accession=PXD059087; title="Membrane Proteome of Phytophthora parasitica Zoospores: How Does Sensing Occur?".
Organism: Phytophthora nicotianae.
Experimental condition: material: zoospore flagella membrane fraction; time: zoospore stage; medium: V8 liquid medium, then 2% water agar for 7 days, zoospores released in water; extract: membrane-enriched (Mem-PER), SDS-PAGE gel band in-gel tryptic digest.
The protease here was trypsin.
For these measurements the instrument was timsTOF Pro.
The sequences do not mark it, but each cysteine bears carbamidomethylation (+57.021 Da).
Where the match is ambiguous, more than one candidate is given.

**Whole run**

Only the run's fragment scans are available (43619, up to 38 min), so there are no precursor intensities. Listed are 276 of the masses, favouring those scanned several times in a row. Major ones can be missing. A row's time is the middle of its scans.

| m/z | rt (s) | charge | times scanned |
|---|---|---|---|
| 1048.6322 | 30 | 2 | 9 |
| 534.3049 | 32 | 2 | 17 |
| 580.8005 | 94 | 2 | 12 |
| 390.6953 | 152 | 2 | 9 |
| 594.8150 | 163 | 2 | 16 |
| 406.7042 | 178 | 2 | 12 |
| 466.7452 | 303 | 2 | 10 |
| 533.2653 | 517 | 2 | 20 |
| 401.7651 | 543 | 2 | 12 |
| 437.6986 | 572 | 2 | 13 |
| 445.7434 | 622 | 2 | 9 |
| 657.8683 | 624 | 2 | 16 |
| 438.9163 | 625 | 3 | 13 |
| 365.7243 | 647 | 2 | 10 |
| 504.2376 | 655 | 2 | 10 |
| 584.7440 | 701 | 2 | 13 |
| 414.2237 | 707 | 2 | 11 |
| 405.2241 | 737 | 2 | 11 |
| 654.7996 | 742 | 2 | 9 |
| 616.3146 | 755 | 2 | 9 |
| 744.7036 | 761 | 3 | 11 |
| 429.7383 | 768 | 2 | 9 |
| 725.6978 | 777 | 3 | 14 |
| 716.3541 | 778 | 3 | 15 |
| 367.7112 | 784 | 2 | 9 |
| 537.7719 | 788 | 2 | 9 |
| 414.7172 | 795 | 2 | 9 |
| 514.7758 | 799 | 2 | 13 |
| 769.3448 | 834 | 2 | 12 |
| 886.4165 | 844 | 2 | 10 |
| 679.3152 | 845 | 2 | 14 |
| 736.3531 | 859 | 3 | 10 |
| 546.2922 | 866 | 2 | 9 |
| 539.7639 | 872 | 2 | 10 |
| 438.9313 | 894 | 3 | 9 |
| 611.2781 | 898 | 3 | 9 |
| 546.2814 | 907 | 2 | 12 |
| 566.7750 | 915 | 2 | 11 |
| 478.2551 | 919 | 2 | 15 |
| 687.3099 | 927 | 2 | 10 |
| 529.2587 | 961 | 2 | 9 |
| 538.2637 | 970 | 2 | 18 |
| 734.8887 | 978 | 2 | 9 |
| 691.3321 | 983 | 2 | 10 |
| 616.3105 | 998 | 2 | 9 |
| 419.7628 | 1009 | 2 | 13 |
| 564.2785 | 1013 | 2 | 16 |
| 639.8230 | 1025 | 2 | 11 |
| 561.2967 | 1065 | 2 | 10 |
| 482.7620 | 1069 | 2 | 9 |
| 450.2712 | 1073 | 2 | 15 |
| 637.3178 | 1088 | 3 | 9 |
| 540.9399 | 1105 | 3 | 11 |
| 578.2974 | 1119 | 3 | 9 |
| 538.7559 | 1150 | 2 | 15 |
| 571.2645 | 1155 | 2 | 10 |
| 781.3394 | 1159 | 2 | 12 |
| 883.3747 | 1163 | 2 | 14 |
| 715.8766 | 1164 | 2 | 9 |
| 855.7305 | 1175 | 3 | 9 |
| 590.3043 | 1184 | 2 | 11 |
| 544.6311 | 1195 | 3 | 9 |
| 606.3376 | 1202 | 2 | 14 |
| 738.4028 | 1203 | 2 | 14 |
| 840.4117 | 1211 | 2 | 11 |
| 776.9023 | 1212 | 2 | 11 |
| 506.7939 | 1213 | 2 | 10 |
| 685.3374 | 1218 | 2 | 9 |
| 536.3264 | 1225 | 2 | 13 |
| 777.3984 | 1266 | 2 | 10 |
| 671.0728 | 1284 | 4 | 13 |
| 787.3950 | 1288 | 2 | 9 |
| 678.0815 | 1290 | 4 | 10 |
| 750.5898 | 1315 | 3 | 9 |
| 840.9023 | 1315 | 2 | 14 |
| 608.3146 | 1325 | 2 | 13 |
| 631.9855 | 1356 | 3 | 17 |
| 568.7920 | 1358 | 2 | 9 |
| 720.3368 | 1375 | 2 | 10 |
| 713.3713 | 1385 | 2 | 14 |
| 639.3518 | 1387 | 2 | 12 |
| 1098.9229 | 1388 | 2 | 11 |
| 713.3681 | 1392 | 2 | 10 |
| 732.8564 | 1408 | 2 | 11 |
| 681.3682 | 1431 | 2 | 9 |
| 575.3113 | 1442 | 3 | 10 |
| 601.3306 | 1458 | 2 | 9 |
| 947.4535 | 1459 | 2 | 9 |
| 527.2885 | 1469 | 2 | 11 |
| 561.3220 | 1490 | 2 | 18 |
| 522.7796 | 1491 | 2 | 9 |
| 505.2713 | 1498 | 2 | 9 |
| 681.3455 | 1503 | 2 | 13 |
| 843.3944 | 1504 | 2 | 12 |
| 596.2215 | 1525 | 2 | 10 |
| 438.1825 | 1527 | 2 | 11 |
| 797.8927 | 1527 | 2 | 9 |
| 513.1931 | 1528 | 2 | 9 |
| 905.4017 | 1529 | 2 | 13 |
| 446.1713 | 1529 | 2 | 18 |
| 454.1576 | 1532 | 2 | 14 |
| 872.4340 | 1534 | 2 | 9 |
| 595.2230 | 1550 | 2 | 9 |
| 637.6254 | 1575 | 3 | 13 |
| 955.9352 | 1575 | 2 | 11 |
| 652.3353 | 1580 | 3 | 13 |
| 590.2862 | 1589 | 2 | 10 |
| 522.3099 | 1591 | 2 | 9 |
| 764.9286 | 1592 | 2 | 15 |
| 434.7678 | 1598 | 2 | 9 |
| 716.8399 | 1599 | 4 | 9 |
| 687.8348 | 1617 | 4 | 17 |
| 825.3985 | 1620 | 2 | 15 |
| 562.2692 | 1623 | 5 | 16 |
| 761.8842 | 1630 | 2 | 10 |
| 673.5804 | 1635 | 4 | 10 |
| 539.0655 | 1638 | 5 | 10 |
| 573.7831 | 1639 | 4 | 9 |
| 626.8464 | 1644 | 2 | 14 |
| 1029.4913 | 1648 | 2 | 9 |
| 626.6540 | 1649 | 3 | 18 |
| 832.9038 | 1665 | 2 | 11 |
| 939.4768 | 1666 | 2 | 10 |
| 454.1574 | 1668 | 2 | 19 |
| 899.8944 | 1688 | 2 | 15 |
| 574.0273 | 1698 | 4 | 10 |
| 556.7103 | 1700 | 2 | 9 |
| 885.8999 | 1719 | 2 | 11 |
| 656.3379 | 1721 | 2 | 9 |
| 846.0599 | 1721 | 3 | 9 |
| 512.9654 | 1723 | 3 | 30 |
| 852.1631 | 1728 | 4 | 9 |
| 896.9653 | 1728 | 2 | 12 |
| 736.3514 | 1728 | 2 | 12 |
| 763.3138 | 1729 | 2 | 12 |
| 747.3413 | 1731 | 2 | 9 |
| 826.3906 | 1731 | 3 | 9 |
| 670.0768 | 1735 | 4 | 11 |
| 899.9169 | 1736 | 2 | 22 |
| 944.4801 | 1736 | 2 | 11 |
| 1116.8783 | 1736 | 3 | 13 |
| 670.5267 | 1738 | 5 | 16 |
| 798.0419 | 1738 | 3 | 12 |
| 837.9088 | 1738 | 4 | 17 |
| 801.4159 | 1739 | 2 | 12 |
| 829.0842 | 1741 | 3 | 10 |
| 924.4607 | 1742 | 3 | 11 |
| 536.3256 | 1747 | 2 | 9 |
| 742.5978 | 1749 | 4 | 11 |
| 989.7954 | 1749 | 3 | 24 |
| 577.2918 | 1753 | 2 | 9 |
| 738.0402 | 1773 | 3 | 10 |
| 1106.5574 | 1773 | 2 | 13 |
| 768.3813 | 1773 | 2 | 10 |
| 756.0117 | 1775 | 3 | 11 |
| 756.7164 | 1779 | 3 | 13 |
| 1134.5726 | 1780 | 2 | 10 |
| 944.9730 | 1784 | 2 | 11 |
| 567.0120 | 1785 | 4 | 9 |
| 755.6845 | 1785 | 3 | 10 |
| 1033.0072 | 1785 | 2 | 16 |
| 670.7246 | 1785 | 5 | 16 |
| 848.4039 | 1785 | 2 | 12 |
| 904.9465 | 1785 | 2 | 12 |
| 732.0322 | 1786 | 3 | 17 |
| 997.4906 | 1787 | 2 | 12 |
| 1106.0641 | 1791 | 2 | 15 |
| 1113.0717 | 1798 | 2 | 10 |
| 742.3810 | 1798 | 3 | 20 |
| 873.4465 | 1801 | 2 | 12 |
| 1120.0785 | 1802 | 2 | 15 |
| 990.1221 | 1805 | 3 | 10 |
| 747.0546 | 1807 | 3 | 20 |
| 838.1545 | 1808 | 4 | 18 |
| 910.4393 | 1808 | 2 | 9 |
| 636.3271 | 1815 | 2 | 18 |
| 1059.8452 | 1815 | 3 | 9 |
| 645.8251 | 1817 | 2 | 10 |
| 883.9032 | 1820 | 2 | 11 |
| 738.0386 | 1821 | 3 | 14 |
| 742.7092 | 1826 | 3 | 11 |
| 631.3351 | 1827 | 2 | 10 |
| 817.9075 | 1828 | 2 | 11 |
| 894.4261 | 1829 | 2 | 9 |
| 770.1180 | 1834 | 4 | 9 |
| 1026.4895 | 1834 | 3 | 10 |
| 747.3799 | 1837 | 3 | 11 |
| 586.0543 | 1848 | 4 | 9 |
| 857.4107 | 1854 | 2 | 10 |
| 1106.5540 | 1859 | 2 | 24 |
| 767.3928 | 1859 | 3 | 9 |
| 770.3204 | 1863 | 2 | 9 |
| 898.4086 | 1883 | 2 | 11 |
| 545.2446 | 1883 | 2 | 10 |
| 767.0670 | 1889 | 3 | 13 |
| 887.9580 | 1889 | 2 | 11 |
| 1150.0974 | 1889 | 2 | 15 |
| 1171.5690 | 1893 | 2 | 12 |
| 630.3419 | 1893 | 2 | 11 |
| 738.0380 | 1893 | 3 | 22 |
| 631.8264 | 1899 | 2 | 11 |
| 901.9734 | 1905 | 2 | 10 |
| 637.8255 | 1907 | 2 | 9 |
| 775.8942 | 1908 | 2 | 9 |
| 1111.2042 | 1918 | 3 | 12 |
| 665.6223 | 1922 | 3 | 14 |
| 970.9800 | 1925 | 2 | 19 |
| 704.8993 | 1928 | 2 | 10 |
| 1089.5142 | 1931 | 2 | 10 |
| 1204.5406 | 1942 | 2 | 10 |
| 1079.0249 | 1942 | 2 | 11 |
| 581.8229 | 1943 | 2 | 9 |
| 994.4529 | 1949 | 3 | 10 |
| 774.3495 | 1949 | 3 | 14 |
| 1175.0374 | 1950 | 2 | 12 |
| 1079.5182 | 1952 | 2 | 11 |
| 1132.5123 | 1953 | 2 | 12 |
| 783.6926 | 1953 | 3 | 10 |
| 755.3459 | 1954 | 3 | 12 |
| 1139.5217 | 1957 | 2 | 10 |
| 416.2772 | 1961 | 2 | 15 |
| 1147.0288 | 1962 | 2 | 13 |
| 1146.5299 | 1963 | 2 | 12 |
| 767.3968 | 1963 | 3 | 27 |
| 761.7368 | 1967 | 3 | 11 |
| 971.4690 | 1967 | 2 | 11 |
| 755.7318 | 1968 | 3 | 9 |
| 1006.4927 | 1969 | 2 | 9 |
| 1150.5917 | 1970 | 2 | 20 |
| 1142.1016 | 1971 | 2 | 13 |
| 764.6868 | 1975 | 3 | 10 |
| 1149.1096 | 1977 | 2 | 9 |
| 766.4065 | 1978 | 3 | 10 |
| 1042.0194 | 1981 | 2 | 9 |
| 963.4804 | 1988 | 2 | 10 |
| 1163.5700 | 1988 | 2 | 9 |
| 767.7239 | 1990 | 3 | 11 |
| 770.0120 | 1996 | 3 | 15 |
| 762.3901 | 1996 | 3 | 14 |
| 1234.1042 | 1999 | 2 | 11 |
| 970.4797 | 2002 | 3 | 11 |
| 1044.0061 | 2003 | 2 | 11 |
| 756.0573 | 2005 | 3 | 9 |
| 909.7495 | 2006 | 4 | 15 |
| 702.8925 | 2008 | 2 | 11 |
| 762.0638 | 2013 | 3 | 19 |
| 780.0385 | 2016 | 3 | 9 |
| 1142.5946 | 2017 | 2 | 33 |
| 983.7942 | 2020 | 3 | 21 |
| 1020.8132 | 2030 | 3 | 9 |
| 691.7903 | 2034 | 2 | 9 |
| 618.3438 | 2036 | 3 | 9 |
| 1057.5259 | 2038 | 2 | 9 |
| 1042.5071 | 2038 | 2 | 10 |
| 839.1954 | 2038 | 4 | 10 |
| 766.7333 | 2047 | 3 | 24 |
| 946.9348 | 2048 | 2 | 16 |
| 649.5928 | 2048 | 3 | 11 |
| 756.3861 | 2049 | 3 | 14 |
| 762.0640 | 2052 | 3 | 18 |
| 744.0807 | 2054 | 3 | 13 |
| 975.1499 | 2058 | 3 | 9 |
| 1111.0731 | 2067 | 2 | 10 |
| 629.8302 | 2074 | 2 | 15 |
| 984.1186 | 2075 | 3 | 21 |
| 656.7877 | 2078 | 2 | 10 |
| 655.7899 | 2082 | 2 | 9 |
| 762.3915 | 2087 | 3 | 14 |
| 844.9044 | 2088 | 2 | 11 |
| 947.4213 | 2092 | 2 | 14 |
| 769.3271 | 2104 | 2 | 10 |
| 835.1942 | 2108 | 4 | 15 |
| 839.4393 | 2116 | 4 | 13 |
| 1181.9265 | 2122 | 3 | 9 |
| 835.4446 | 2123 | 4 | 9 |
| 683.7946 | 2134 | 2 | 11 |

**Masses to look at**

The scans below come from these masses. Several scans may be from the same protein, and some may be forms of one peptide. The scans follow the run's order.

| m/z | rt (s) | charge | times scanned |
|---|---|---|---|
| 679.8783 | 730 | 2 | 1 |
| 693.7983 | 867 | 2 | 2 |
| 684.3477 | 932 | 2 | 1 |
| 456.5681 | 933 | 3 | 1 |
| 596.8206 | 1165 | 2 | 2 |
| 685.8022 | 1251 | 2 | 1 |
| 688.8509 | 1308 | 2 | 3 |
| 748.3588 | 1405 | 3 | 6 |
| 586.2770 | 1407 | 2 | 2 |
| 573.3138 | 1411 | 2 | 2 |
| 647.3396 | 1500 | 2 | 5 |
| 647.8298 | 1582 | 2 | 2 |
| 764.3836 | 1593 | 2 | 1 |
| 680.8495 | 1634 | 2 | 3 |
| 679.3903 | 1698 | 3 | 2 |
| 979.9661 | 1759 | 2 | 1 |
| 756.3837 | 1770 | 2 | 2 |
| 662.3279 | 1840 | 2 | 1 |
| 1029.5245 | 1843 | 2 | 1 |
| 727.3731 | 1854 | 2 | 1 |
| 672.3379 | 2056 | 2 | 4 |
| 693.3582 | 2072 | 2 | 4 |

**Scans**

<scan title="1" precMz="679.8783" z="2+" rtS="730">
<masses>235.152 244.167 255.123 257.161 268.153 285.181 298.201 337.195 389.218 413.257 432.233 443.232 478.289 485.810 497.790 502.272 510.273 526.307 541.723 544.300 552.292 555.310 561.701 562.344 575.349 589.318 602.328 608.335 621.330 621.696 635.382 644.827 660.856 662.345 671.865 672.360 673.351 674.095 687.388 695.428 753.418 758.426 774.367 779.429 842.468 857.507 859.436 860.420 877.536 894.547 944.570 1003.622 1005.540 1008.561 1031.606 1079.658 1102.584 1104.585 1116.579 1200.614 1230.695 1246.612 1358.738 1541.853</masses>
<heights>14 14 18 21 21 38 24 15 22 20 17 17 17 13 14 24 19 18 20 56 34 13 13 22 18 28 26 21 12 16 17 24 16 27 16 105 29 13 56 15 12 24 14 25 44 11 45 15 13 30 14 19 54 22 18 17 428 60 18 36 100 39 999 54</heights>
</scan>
Leading candidate: AGKPYAVAVEEPK (prob. 99%)
From: PLANT CADMIUM RESISTANCE 3 protein (AM587_10014903, W2JK00)
Peak annotations:
y2 244.167
b3 257.161
int. KPY 389.218
int. PYAVA 502.272
y6 672.360
b7 687.388
y7-18 753.418
b8 758.426
y8 842.468
y9 1005.540
y10 1102.584
y11 1230.695
precursor 1358.738

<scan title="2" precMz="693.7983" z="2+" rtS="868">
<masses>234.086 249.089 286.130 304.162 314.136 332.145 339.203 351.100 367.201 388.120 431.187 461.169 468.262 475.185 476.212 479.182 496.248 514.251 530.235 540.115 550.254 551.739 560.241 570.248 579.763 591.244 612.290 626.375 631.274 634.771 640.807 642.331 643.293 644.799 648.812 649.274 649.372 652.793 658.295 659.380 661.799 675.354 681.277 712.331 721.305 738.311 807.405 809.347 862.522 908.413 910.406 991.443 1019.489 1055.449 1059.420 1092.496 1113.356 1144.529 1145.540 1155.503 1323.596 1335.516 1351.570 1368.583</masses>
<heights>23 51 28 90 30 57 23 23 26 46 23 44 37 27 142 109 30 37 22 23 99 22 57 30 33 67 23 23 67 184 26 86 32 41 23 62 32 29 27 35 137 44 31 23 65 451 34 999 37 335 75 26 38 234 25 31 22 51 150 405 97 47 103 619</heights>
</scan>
Leading candidate: TETM(ox)VAFDGDER (prob. 99%)
From: Uncharacterized protein (L917_20127, W2K1X8)
Peak annotations:
int. TM(ox) 249.089
y2 304.162
b3-18 314.136
b3 332.145
b4-18 461.169
y4 476.212
b4 479.182
b5-64 514.251
b5-18 560.241
y10-17(2+) 570.248
y5 591.244
b6-18 631.274
precursor-64(2+) 661.799
y6 738.311
y7 809.347
y8 908.413
y9 1055.449
y10-64 1092.496

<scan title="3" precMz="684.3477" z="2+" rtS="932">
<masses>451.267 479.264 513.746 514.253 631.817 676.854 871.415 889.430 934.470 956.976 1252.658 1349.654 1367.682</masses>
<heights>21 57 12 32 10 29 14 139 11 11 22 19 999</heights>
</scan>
Leading candidate: DLLHPSAAEEASK (prob. 90%)
From: 40S ribosomal protein S27 (L916_05328, W2JF57)
Peak annotations:
a4 451.267
b4 479.264
y10(2+) 513.746
y9-18 871.415
y9 889.430
b9 934.470
y12 1252.658
precursor 1367.682

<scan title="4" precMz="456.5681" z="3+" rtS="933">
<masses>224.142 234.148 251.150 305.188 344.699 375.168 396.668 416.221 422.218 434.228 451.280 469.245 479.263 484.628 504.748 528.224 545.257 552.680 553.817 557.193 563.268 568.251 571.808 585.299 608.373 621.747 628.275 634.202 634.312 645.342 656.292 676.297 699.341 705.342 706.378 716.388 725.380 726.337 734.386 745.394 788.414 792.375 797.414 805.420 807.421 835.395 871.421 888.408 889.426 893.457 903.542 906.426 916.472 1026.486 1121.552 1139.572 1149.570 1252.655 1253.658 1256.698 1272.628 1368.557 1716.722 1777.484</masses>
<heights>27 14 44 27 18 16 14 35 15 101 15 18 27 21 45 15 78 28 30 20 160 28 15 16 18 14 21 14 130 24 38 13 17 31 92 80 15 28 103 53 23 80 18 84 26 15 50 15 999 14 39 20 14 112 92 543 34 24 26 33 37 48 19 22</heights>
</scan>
Same neutral mass as scan 3, in a different charge state and at about the same time. Recurring here: scan 3's b4, y9 and y12.
Leading candidate: DLLHPSAAEEASK (prob. 99%)
From: 40S ribosomal protein S27 (L916_05328, W2JF57)
Peak annotations:
y2 234.148
int. LH 251.150
y4 434.228
b4 479.263
y10-18(2+) 504.748
y5-18 545.257
y5 563.268
y6 634.312
b6-18 645.342
y7 705.342
b7 734.386
y8 792.375
b8 805.420
y9-18 871.421
y9 889.426
y10 1026.486
y11-18 1121.552
y11 1139.572
y12 1252.655
y12 isotope 1253.658

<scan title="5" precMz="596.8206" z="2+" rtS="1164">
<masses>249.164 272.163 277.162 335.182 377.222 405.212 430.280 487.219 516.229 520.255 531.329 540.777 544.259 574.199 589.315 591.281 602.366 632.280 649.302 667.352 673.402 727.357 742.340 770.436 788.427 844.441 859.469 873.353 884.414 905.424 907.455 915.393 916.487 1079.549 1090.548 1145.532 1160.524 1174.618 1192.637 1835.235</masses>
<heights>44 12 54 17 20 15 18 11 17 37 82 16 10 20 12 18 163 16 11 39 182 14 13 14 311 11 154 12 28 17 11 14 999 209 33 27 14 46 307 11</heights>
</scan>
Leading candidate: LYGADAATVGVR (prob. 99%)
From: Uncharacterized protein (L917_20127, W2K1X8)
Peak annotations:
a2 249.164
int. ATV 272.163
a4 377.222
b4 405.212
y4 430.280
y5 531.329
b6 591.281
y6 602.366
y7 673.402
y8 788.427
y9 859.469
y10 916.487
y11 1079.549
precursor 1192.637

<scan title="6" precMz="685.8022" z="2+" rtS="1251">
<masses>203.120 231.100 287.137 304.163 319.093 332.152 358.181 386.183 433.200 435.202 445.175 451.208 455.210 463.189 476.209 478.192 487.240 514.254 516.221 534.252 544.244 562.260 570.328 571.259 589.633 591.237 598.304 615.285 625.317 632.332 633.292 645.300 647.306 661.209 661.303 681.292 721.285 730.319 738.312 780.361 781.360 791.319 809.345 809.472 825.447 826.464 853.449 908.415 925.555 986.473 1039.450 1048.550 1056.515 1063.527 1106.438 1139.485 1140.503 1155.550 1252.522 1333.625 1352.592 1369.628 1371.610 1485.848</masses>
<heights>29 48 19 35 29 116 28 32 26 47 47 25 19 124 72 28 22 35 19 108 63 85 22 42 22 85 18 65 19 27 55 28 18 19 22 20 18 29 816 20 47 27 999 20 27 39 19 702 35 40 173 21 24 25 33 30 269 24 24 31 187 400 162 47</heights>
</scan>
Compared with scan 2, this peptide measures about 15.99 Da lighter. Shared peaks include scan 2's y2, y4, y5, y6, y7 and y8. Shifted by that mass: scan 2's b4 to 463.189, y9 to 1039.450.
Leading candidate: TETMVAFDGDER (prob. 99%)
From: Uncharacterized protein (L917_20127, W2K1X8)
Peak annotations:
b2 231.100
y2-17 287.137
y2 304.163
b4-18 445.175
b4 463.189
y4 476.209
b5-18 544.244
b5 562.260
y5 591.237
b6-18 615.285
b6 633.292
y6-17 721.285
y6 738.312
b7 780.361
y7-18 791.319
y7 809.345
y8 908.415
y9 1039.450
y10 1140.503
y11-17 1252.522

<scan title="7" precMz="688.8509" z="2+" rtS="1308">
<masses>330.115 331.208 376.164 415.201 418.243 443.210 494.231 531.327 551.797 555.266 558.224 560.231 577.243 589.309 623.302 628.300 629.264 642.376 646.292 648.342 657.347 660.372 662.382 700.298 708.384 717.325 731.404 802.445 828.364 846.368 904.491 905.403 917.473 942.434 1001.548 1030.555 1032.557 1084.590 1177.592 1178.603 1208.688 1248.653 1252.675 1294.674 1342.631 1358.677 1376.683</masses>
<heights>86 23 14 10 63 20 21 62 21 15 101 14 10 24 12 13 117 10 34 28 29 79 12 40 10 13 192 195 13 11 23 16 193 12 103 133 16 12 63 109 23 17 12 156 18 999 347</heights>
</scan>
Leading candidate: QAM(ox)LDAAEISGVR (prob. 99%)
From: Uncharacterized protein (L917_20127, W2K1X8)
Peak annotations:
b3-17 330.115
y3 331.208
y4 418.243
y5 531.327
b5-17 558.224
b6-17 629.264
b6 646.292
y6 660.372
b7-17 700.298
b7 717.325
y7 731.404
y8 802.445
b8-18 828.364
b8 846.368
y9 917.473
b9-17 942.434
y10 1030.555
y11 1177.592
precursor 1376.683

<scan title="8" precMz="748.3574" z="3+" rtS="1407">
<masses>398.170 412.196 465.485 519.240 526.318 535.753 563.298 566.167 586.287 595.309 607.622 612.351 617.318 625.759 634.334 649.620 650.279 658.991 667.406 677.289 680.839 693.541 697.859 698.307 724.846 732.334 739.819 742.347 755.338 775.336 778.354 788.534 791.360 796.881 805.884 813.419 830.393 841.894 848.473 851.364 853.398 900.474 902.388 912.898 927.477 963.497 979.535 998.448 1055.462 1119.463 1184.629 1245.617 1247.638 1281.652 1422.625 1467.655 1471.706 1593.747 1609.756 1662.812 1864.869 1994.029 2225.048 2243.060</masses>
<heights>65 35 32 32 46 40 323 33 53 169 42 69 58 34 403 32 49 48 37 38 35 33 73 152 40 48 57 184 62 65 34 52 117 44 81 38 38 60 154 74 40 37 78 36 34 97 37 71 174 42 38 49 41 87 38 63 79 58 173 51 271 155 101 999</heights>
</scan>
Leading candidate: SYKPGSCAFGPQDTLAPYQR (prob. 90%)
From: PLANT CADMIUM RESISTANCE 3 protein (AM587_10014903, W2JK00)
Peak annotations:
int. GPQD 398.170
b10-18(2+) 519.240
y4 563.298
y10-17(2+) 586.287
y5-17 617.318
y5 634.334
b13(2+) 698.307
b14-18(2+) 739.819
precursor-18(3+) 742.347
y7 848.473
b8 851.364
y8 963.497
b9 998.448
b10 1055.462
y11 1245.617
b15 1609.756
y17 1864.869
precursor 2243.060

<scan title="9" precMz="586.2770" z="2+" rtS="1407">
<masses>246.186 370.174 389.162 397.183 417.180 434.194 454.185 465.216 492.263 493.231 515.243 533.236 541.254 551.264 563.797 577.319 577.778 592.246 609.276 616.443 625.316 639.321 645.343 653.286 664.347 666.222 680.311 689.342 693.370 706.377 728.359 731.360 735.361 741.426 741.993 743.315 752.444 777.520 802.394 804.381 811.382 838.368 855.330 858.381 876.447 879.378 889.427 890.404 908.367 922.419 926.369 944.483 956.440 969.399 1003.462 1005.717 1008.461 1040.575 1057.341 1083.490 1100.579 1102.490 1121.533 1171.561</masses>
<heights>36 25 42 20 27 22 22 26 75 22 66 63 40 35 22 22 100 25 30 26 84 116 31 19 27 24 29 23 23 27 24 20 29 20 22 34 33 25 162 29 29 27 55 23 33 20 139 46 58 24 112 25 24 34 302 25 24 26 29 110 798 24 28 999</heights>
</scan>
Leading candidate: APNSYFMDVK (prob. 99%)
From: 40S ribosomal protein S27 (L916_05328, W2JF57)
Peak annotations:
y2 246.186
b4 370.174
y8-18(2+) 493.231
b5 533.236
precursor-17(2+) 577.778
y5 639.321
b6 680.311
y6 802.394
y7 889.427
b8-18 908.367
b8 926.369
y8 1003.462
y9-17 1083.490

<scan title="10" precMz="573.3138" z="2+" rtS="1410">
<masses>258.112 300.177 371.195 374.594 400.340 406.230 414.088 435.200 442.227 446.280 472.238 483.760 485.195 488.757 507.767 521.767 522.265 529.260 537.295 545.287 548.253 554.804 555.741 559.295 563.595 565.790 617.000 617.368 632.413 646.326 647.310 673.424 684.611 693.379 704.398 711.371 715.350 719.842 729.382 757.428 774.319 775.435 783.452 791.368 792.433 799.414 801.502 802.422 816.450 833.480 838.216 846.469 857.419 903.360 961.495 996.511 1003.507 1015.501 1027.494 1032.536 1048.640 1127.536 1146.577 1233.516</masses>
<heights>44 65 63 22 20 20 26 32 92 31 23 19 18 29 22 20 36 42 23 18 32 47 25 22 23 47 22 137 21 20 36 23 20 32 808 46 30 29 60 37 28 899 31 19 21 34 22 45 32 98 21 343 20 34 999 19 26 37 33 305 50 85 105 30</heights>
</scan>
Leading candidate: LADAASSILER (prob. 99%)
From: FYVE-type domain-containing protein (L915_10773, W2GMZ8)
Peak annotations:
int. ADA 258.112
y5-18(2+) 300.177
b4 371.195
b5 442.227
y10-18(2+) 507.767
b6 529.260
y5 617.368
y6 704.398
b8-18 711.371
b8 729.382
y7-18 757.428
y7 775.435
y8 846.469
y9 961.495
y10-17 1015.501
y10 1032.536

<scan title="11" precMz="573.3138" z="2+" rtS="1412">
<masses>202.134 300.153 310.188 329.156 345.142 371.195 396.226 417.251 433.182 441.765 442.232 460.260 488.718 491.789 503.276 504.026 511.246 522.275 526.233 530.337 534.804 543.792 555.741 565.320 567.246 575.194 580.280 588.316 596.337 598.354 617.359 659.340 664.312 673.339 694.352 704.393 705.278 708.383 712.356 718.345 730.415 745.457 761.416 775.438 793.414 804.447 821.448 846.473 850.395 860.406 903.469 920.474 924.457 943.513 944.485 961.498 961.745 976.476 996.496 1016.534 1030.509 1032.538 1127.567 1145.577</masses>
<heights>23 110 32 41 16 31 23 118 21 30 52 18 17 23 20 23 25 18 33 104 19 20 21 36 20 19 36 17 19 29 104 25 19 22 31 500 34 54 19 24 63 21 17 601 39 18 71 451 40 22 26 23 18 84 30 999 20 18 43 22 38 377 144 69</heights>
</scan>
Same precursor as scan 10 and at about the same time. Recurring here: scan 10's b4, b5, y5, y6, y7, y8, y9 and y10.
Leading candidate: LADAASSILER (prob. 99%)
From: FYVE-type domain-containing protein (L915_10773, W2GMZ8)
Peak annotations:
b3 300.153
int. DAAS 345.142
b4 371.195
y3 417.251
b5 442.232
b6-18 511.246
y4 530.337
y5 617.359
y6 704.393
y7 775.438
y8 846.473
y9-17 944.485
y9 961.498
y10 1032.538

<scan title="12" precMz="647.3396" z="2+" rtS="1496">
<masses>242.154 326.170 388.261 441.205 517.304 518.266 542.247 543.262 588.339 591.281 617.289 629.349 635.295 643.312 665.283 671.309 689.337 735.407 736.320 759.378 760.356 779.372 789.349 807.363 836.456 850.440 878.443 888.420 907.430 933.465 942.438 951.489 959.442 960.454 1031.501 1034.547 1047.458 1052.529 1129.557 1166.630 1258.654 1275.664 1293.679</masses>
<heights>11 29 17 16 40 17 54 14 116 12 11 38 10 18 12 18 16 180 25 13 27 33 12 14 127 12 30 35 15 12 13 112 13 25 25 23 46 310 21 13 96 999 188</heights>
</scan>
Leading candidate: QITDTFAEAAVK (prob. 99%)
From: Uncharacterized protein (L917_20127, W2K1X8)
Peak annotations:
b2 242.154
b3-17 326.170
y4 388.261
b4-17 441.205
y5 517.304
y10-17(2+) 518.266
b5-17 542.247
y6 588.339
y7 735.407
b7-18 759.378
b7-17 760.356
y8 836.456
b8-18 888.420
y9-18 933.465
y9 951.489
b9-18 959.442
b9-17 960.454
y10 1052.529
b11-18 1129.557
precursor 1293.679

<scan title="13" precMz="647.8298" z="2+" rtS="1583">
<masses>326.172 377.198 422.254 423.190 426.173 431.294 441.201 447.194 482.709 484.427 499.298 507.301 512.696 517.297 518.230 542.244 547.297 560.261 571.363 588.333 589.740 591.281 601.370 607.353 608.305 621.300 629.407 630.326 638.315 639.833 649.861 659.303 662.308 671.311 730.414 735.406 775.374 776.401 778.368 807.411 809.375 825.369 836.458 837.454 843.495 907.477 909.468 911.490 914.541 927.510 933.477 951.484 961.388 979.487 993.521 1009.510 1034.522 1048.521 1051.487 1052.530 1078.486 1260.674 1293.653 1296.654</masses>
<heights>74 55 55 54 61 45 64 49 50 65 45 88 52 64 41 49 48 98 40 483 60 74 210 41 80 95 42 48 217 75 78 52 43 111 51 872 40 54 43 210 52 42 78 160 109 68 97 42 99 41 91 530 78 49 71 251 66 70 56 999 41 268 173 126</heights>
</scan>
Against scan 12, this peptide measures about 0.98 Da heavier. Recurring here: that scan's y5, y6, y7, y8, y9 and y10.
Leading candidate: Q(deam)ITDTFAEAAVK (prob. 98%)
From: Uncharacterized protein (L917_20127, W2K1X8)
Peak annotations:
b3-18 326.172
b4-18 441.201
y5-18 499.298
y5 517.297
b5-18 542.244
b5 560.261
y6 588.333
y7 735.406
b7 778.368
y8 836.458
y9-18 933.477
y9 951.484
y10-18 1034.522
y10 1052.530

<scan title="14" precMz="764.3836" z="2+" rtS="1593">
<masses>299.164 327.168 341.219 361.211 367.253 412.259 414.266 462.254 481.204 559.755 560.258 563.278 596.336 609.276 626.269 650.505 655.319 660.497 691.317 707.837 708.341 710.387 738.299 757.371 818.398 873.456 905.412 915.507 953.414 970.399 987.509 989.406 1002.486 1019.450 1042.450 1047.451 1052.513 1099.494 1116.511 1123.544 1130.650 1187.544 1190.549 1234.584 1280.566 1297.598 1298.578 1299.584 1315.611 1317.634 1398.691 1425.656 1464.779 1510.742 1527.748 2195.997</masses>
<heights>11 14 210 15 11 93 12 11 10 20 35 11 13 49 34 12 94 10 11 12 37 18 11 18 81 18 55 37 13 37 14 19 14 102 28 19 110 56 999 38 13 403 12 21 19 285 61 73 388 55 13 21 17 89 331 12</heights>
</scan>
Leading candidate: LVQAPNSYFM(ox)DVK (prob. 99%)
From: 40S ribosomal protein S27 (L916_05328, W2JF57)
Peak annotations:
b3 341.219
y3 361.211
b4 412.259
y5 655.319
y12(2+) 707.837
b7 710.387
b8 873.456
y7 905.412
y8 1019.450
y9-64 1052.513
y9-17 1099.494
y9 1116.511
y10-64 1123.544
y10 1187.544
y11-18 1297.598
y11-17 1298.578
y11-17 isotope 1299.584
y11 1315.611

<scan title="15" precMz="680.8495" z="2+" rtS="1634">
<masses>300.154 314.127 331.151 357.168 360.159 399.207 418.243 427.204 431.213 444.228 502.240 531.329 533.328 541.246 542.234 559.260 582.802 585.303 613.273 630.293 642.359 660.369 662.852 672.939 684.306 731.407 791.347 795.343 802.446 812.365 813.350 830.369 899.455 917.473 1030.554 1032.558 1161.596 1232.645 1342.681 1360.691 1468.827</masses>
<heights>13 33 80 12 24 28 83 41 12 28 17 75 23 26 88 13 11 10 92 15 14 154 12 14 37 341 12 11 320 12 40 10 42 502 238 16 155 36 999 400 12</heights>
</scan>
Compared with scan 7, this peptide measures about 16.00 Da lighter. Shared peaks include scan 7's y4, y5, y6, y7, y8, y9 and y10. Moved by the same mass: scan 7's b6 to 630.293, b8 to 830.369, y11 to 1161.596.
Leading candidate: QAMLDAAEISGVR (prob. 99%)
From: Uncharacterized protein (L917_20127, W2K1X8)
Peak annotations:
int. LDA 300.154
int. MLD 360.159
y4 418.243
b4-17 427.204
b4 444.228
y5 531.329
b5-18 541.246
b5-17 542.234
b5 559.260
b6-17 613.273
b6 630.293
y6-18 642.359
y6 660.369
b7-17 684.306
y7 731.407
y8 802.446
b8-18 812.365
b8-17 813.350
b8 830.369
y9-18 899.455
y9 917.473
y10 1030.554
y11 1161.596
y12 1232.645
precursor 1360.691

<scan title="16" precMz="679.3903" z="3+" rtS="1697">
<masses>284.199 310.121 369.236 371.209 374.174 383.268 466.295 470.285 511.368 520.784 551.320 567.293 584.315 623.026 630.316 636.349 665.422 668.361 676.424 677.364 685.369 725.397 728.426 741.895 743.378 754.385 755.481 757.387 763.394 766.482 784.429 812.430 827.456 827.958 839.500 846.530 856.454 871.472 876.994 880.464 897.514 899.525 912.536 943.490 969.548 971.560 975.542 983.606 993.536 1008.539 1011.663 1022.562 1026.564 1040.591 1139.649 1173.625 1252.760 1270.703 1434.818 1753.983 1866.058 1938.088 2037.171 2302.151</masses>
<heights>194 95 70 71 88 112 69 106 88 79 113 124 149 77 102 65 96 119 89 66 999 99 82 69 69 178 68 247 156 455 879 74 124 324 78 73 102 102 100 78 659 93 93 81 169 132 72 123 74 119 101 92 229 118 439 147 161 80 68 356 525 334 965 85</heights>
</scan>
Leading candidate: VALVKPGTPFEIVTNVHSK (prob. 99%)
From: Uncharacterized protein (L917_20127, W2K1X8)
Peak annotations:
b3 284.199
y3 371.209
int. PFE 374.174
b4 383.268
b5 511.368
y5-17 567.293
y5 584.315
b7 665.422
y12-18(2+) 677.364
y6 685.369
y14-18(2+) 754.385
y14(2+) 763.394
b8 766.482
y7 784.429
y15(2+) 827.456
y16(2+) 876.994
y8 897.514
y9-18 1008.539
y9 1026.564
b11 1139.649
y10 1173.625
b12 1252.760
y11 1270.703
b14-18 1434.818
y17 1866.058

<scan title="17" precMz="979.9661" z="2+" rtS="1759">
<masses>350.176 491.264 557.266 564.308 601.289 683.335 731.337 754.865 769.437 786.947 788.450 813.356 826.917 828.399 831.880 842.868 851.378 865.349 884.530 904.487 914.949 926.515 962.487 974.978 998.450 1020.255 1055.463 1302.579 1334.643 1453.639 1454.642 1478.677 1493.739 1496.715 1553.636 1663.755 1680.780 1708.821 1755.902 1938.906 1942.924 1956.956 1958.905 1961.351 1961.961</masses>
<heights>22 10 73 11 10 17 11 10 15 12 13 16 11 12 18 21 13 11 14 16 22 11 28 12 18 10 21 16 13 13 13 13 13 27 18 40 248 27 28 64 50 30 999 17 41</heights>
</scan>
Compared with scan 8, the neutral mass is about 284.13 Da lighter. Shared peaks include that scan's b8, b9 and b10.
Leading candidate: SYKPGSCAFGPQDTLAPY (prob. 85%) / other (prob. 15%)
From: PLANT CADMIUM RESISTANCE 3 protein (AM587_10014903, W2JK00)
Peak annotations:
y3 350.176
y5 564.308
b16-18(2+) 831.880
b8 851.378
b9 998.450
b10 1055.463
b16-17 1663.755
b16 1680.780
y16 1708.821
precursor 1958.905

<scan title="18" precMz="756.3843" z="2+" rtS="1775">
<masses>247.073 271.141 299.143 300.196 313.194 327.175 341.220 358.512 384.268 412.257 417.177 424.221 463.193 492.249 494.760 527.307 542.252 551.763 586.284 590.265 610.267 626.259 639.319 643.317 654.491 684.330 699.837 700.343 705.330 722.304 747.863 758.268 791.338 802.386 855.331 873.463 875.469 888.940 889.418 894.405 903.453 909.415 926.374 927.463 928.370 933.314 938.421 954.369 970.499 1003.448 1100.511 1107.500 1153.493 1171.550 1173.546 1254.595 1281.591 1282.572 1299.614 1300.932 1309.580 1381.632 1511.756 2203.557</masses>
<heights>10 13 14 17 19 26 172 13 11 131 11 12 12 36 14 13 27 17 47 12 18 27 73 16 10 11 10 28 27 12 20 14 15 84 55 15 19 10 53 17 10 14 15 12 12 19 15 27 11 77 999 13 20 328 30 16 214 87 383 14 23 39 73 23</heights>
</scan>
Relative to scan 14, this peptide measures about 16.00 Da lighter. Shared peaks include that scan's b3, b4 and b8. Shifted by that mass: that scan's y5 to 639.319, y7 to 889.418, y8 to 1003.448, y9 to 1100.511, y10 to 1171.550.
Leading candidate: LVQAPNSYFMDVK (prob. 99%)
From: 40S ribosomal protein S27 (L916_05328, W2JF57)
Peak annotations:
b3 341.220
b4 412.257
y4 492.249
y9-17(2+) 542.252
y10(2+) 586.284
y5 639.319
y12(2+) 699.837
precursor-17(2+) 747.863
y6 802.386
b8 873.463
y7 889.418
y8 1003.448
y9 1100.511
y10 1171.550
y11-18 1281.591
y11-17 1282.572
y11 1299.614
y12-17 1381.632
precursor 1511.756

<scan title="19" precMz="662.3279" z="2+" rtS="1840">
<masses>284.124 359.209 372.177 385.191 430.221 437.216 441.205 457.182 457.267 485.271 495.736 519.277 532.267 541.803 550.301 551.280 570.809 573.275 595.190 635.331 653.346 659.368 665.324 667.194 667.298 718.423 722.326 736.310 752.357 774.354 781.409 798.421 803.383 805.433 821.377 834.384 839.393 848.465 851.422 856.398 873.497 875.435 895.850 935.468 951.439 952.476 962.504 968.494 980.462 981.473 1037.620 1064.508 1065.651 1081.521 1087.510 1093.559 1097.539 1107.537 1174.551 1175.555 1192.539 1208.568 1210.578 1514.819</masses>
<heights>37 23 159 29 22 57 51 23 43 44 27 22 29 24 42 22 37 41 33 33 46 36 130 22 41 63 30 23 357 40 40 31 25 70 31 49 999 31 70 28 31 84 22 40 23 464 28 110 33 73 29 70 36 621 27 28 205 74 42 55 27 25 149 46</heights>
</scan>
Leading candidate: LEELSSDLFDR (prob. 99%)
From: Uncharacterized protein (L917_20127, W2K1X8)
Peak annotations:
b3 372.177
y3 437.216
y4 550.301
y5 665.324
y6 752.357
b7 774.354
y7-18 821.377
y7 839.393
y8 952.476
y9 1081.521

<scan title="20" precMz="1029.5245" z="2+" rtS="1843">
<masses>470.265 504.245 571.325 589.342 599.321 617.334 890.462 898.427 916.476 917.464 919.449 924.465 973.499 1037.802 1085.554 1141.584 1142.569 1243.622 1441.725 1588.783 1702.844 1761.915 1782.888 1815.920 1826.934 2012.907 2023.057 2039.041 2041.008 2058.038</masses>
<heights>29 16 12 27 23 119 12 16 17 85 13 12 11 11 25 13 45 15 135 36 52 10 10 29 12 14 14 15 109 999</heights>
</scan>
Leading candidate: EILNFPTTGPAPSSEEIQK (prob. 90%)
From: Ammonium transporter 1 (AM588_10006313, A0A0W8DK41)
Peak annotations:
b4 470.265
b5-18 599.321
b5 617.334
b8 916.476
y8 917.464
b9 973.499
y10 1085.554
b11 1141.584
y11 1142.569
y12 1243.622
y14 1441.725
y15 1588.783
y16 1702.844
y17 1815.920
precursor 2058.038

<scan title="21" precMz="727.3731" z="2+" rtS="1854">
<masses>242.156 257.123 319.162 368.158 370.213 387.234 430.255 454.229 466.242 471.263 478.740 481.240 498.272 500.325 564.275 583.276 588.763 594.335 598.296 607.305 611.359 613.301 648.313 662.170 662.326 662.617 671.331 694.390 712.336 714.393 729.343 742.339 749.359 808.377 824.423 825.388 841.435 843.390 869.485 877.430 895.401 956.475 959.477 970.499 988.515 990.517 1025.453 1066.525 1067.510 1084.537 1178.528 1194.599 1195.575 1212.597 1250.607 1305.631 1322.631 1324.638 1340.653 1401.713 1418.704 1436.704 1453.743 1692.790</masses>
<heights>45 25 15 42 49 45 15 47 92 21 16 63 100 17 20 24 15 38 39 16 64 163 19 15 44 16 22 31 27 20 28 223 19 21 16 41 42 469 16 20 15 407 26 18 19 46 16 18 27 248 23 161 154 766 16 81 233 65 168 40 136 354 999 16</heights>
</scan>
Leading candidate: IQQQLTEFFDGK (prob. 99%)
From: Uncharacterized protein (L917_20127, W2K1X8)
Peak annotations:
int. QQ 257.123
y3 319.162
b3 370.213
y8(2+) 478.740
b4-17 481.240
b4 498.272
b5-17 594.335
y10-17(2+) 598.296
b5 611.359
y5 613.301
y11-17(2+) 662.326
b6-18 694.390
y6 742.339
b7-17 824.423
y7-18 825.388
b7 841.435
y7 843.390
y8 956.475
b8-18 970.499
b8 988.515
y9-18 1066.525
y9-17 1067.510
y9 1084.537
y10-18 1194.599
y10-17 1195.575
y10 1212.597
b10 1250.607
y11-18 1322.631
y11 1340.653
precursor 1453.743

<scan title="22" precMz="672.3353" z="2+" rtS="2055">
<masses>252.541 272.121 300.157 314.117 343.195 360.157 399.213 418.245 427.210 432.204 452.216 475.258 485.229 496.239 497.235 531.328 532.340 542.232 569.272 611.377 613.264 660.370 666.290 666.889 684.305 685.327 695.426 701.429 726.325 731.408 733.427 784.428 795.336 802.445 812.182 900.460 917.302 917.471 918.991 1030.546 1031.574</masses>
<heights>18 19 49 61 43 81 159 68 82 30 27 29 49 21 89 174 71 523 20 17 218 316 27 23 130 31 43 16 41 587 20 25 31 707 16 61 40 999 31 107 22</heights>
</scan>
Relative to scan 15, this peptide measures about 17.03 Da lighter. The peaks in common include scan 15's y4, y5, y6, y7, y8, y9 and y10. Shifted by that mass: that scan's b5 to 542.232, b6 to 613.264.
Leading candidate: (pyro)-QAMLDAAEISGVR (prob. 99%)
From: Uncharacterized protein (L917_20127, W2K1X8)
Peak annotations:
int. LDA 300.157
b3 314.117
y4 418.245
y5 531.328
b5 542.232
b6 613.264
y6 660.370
b7-18 666.290
b7 684.305
y7 731.408
y8-18 784.428
b8-18 795.336
y8 802.445
y9 917.471
y10 1030.546

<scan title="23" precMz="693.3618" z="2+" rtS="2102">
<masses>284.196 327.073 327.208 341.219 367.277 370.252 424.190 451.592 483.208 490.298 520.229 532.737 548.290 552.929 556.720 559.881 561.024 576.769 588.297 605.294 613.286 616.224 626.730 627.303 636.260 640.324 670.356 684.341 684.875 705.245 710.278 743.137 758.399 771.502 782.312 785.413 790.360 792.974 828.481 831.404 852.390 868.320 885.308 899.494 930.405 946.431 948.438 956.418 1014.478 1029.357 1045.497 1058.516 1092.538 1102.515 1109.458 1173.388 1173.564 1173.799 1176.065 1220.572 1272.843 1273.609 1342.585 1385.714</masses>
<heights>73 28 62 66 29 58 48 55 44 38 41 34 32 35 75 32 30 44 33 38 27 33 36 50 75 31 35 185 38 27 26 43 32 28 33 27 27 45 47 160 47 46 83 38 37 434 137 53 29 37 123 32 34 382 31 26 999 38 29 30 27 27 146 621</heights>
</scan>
Leading candidate: IVAGVDFGGEFFK (prob. 99%)
From: Uncharacterized protein (L917_20127, W2K1X8)
Peak annotations:
b3 284.196
b4 341.219
int. EFF 424.190
y5 627.303
y6 684.341
y7 831.404
y8 946.431
y9 1045.497
b11 1092.538
y10 1102.515
y11 1173.564
precursor 1385.714

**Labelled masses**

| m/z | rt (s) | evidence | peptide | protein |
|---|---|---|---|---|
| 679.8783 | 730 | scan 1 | AGKPYAVAVEEPK | PLANT CADMIUM RESISTANCE 3 protein (W2JK00) |
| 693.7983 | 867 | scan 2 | TETM(ox)VAFDGDER | Uncharacterized protein (W2K1X8) |
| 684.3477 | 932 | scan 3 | DLLHPSAAEEASK | 40S ribosomal protein S27 (W2JF57) |
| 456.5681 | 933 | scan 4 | DLLHPSAAEEASK | 40S ribosomal protein S27 (W2JF57) |
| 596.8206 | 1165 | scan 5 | LYGADAATVGVR | Uncharacterized protein (W2K1X8) |
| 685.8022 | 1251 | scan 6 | TETMVAFDGDER | Uncharacterized protein (W2K1X8) |
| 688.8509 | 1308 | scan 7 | QAM(ox)LDAAEISGVR | Uncharacterized protein (W2K1X8) |
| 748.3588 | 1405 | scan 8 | SYKPGSCAFGPQDTLAPYQR | PLANT CADMIUM RESISTANCE 3 protein (W2JK00) |
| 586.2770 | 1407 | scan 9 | APNSYFMDVK | 40S ribosomal protein S27 (W2JF57) |
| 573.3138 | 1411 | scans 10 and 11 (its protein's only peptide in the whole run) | LADAASSILER | FYVE-type domain-containing protein (W2GMZ8) (rests on one peptide) |
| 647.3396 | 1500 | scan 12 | QITDTFAEAAVK | Uncharacterized protein (W2K1X8) |
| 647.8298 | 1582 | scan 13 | Q(deam)ITDTFAEAAVK | Uncharacterized protein (W2K1X8) |
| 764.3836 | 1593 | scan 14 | LVQAPNSYFM(ox)DVK | 40S ribosomal protein S27 (W2JF57) |
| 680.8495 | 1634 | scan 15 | QAMLDAAEISGVR | Uncharacterized protein (W2K1X8) |
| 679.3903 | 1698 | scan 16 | VALVKPGTPFEIVTNVHSK | Uncharacterized protein (W2K1X8) |
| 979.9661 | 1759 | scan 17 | SYKPGSCAFGPQDTLAPY | PLANT CADMIUM RESISTANCE 3 protein (W2JK00) |
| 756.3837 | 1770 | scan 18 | LVQAPNSYFMDVK | 40S ribosomal protein S27 (W2JF57) |
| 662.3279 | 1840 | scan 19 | LEELSSDLFDR | Uncharacterized protein (W2K1X8) |
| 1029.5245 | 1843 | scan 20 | EILNFPTTGPAPSSEEIQK | Ammonium transporter 1 (A0A0W8DK41) |
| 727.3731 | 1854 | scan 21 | IQQQLTEFFDGK | Uncharacterized protein (W2K1X8) |
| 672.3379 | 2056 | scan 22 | (pyro)-QAMLDAAEISGVR | Uncharacterized protein (W2K1X8) |
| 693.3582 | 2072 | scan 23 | IVAGVDFGGEFFK | Uncharacterized protein (W2K1X8) |

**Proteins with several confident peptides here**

- Scans 1, 8 and 17: 3 peptides of PLANT CADMIUM RESISTANCE 3 protein (AM587_10014903, W2JK00). These scans cover residues 6-18 and 140-159 of its 160 residues.
- Scans 2, 5, 6, 7, 12, 13, 15, 16, 19, 21, 22 and 23: 8 peptides of Uncharacterized protein (L917_20127, W2K1X8). These scans cover residues 63-94, 97-120, 190-201, 217-229, 379-389 and 423-434 of its 922 residues.
- Scans 3, 4, 9, 14 and 18: 3 peptides of 40S ribosomal protein S27 (L916_05328, W2JF57). These scans cover residues 4-16 and 22-34 of its 147 residues.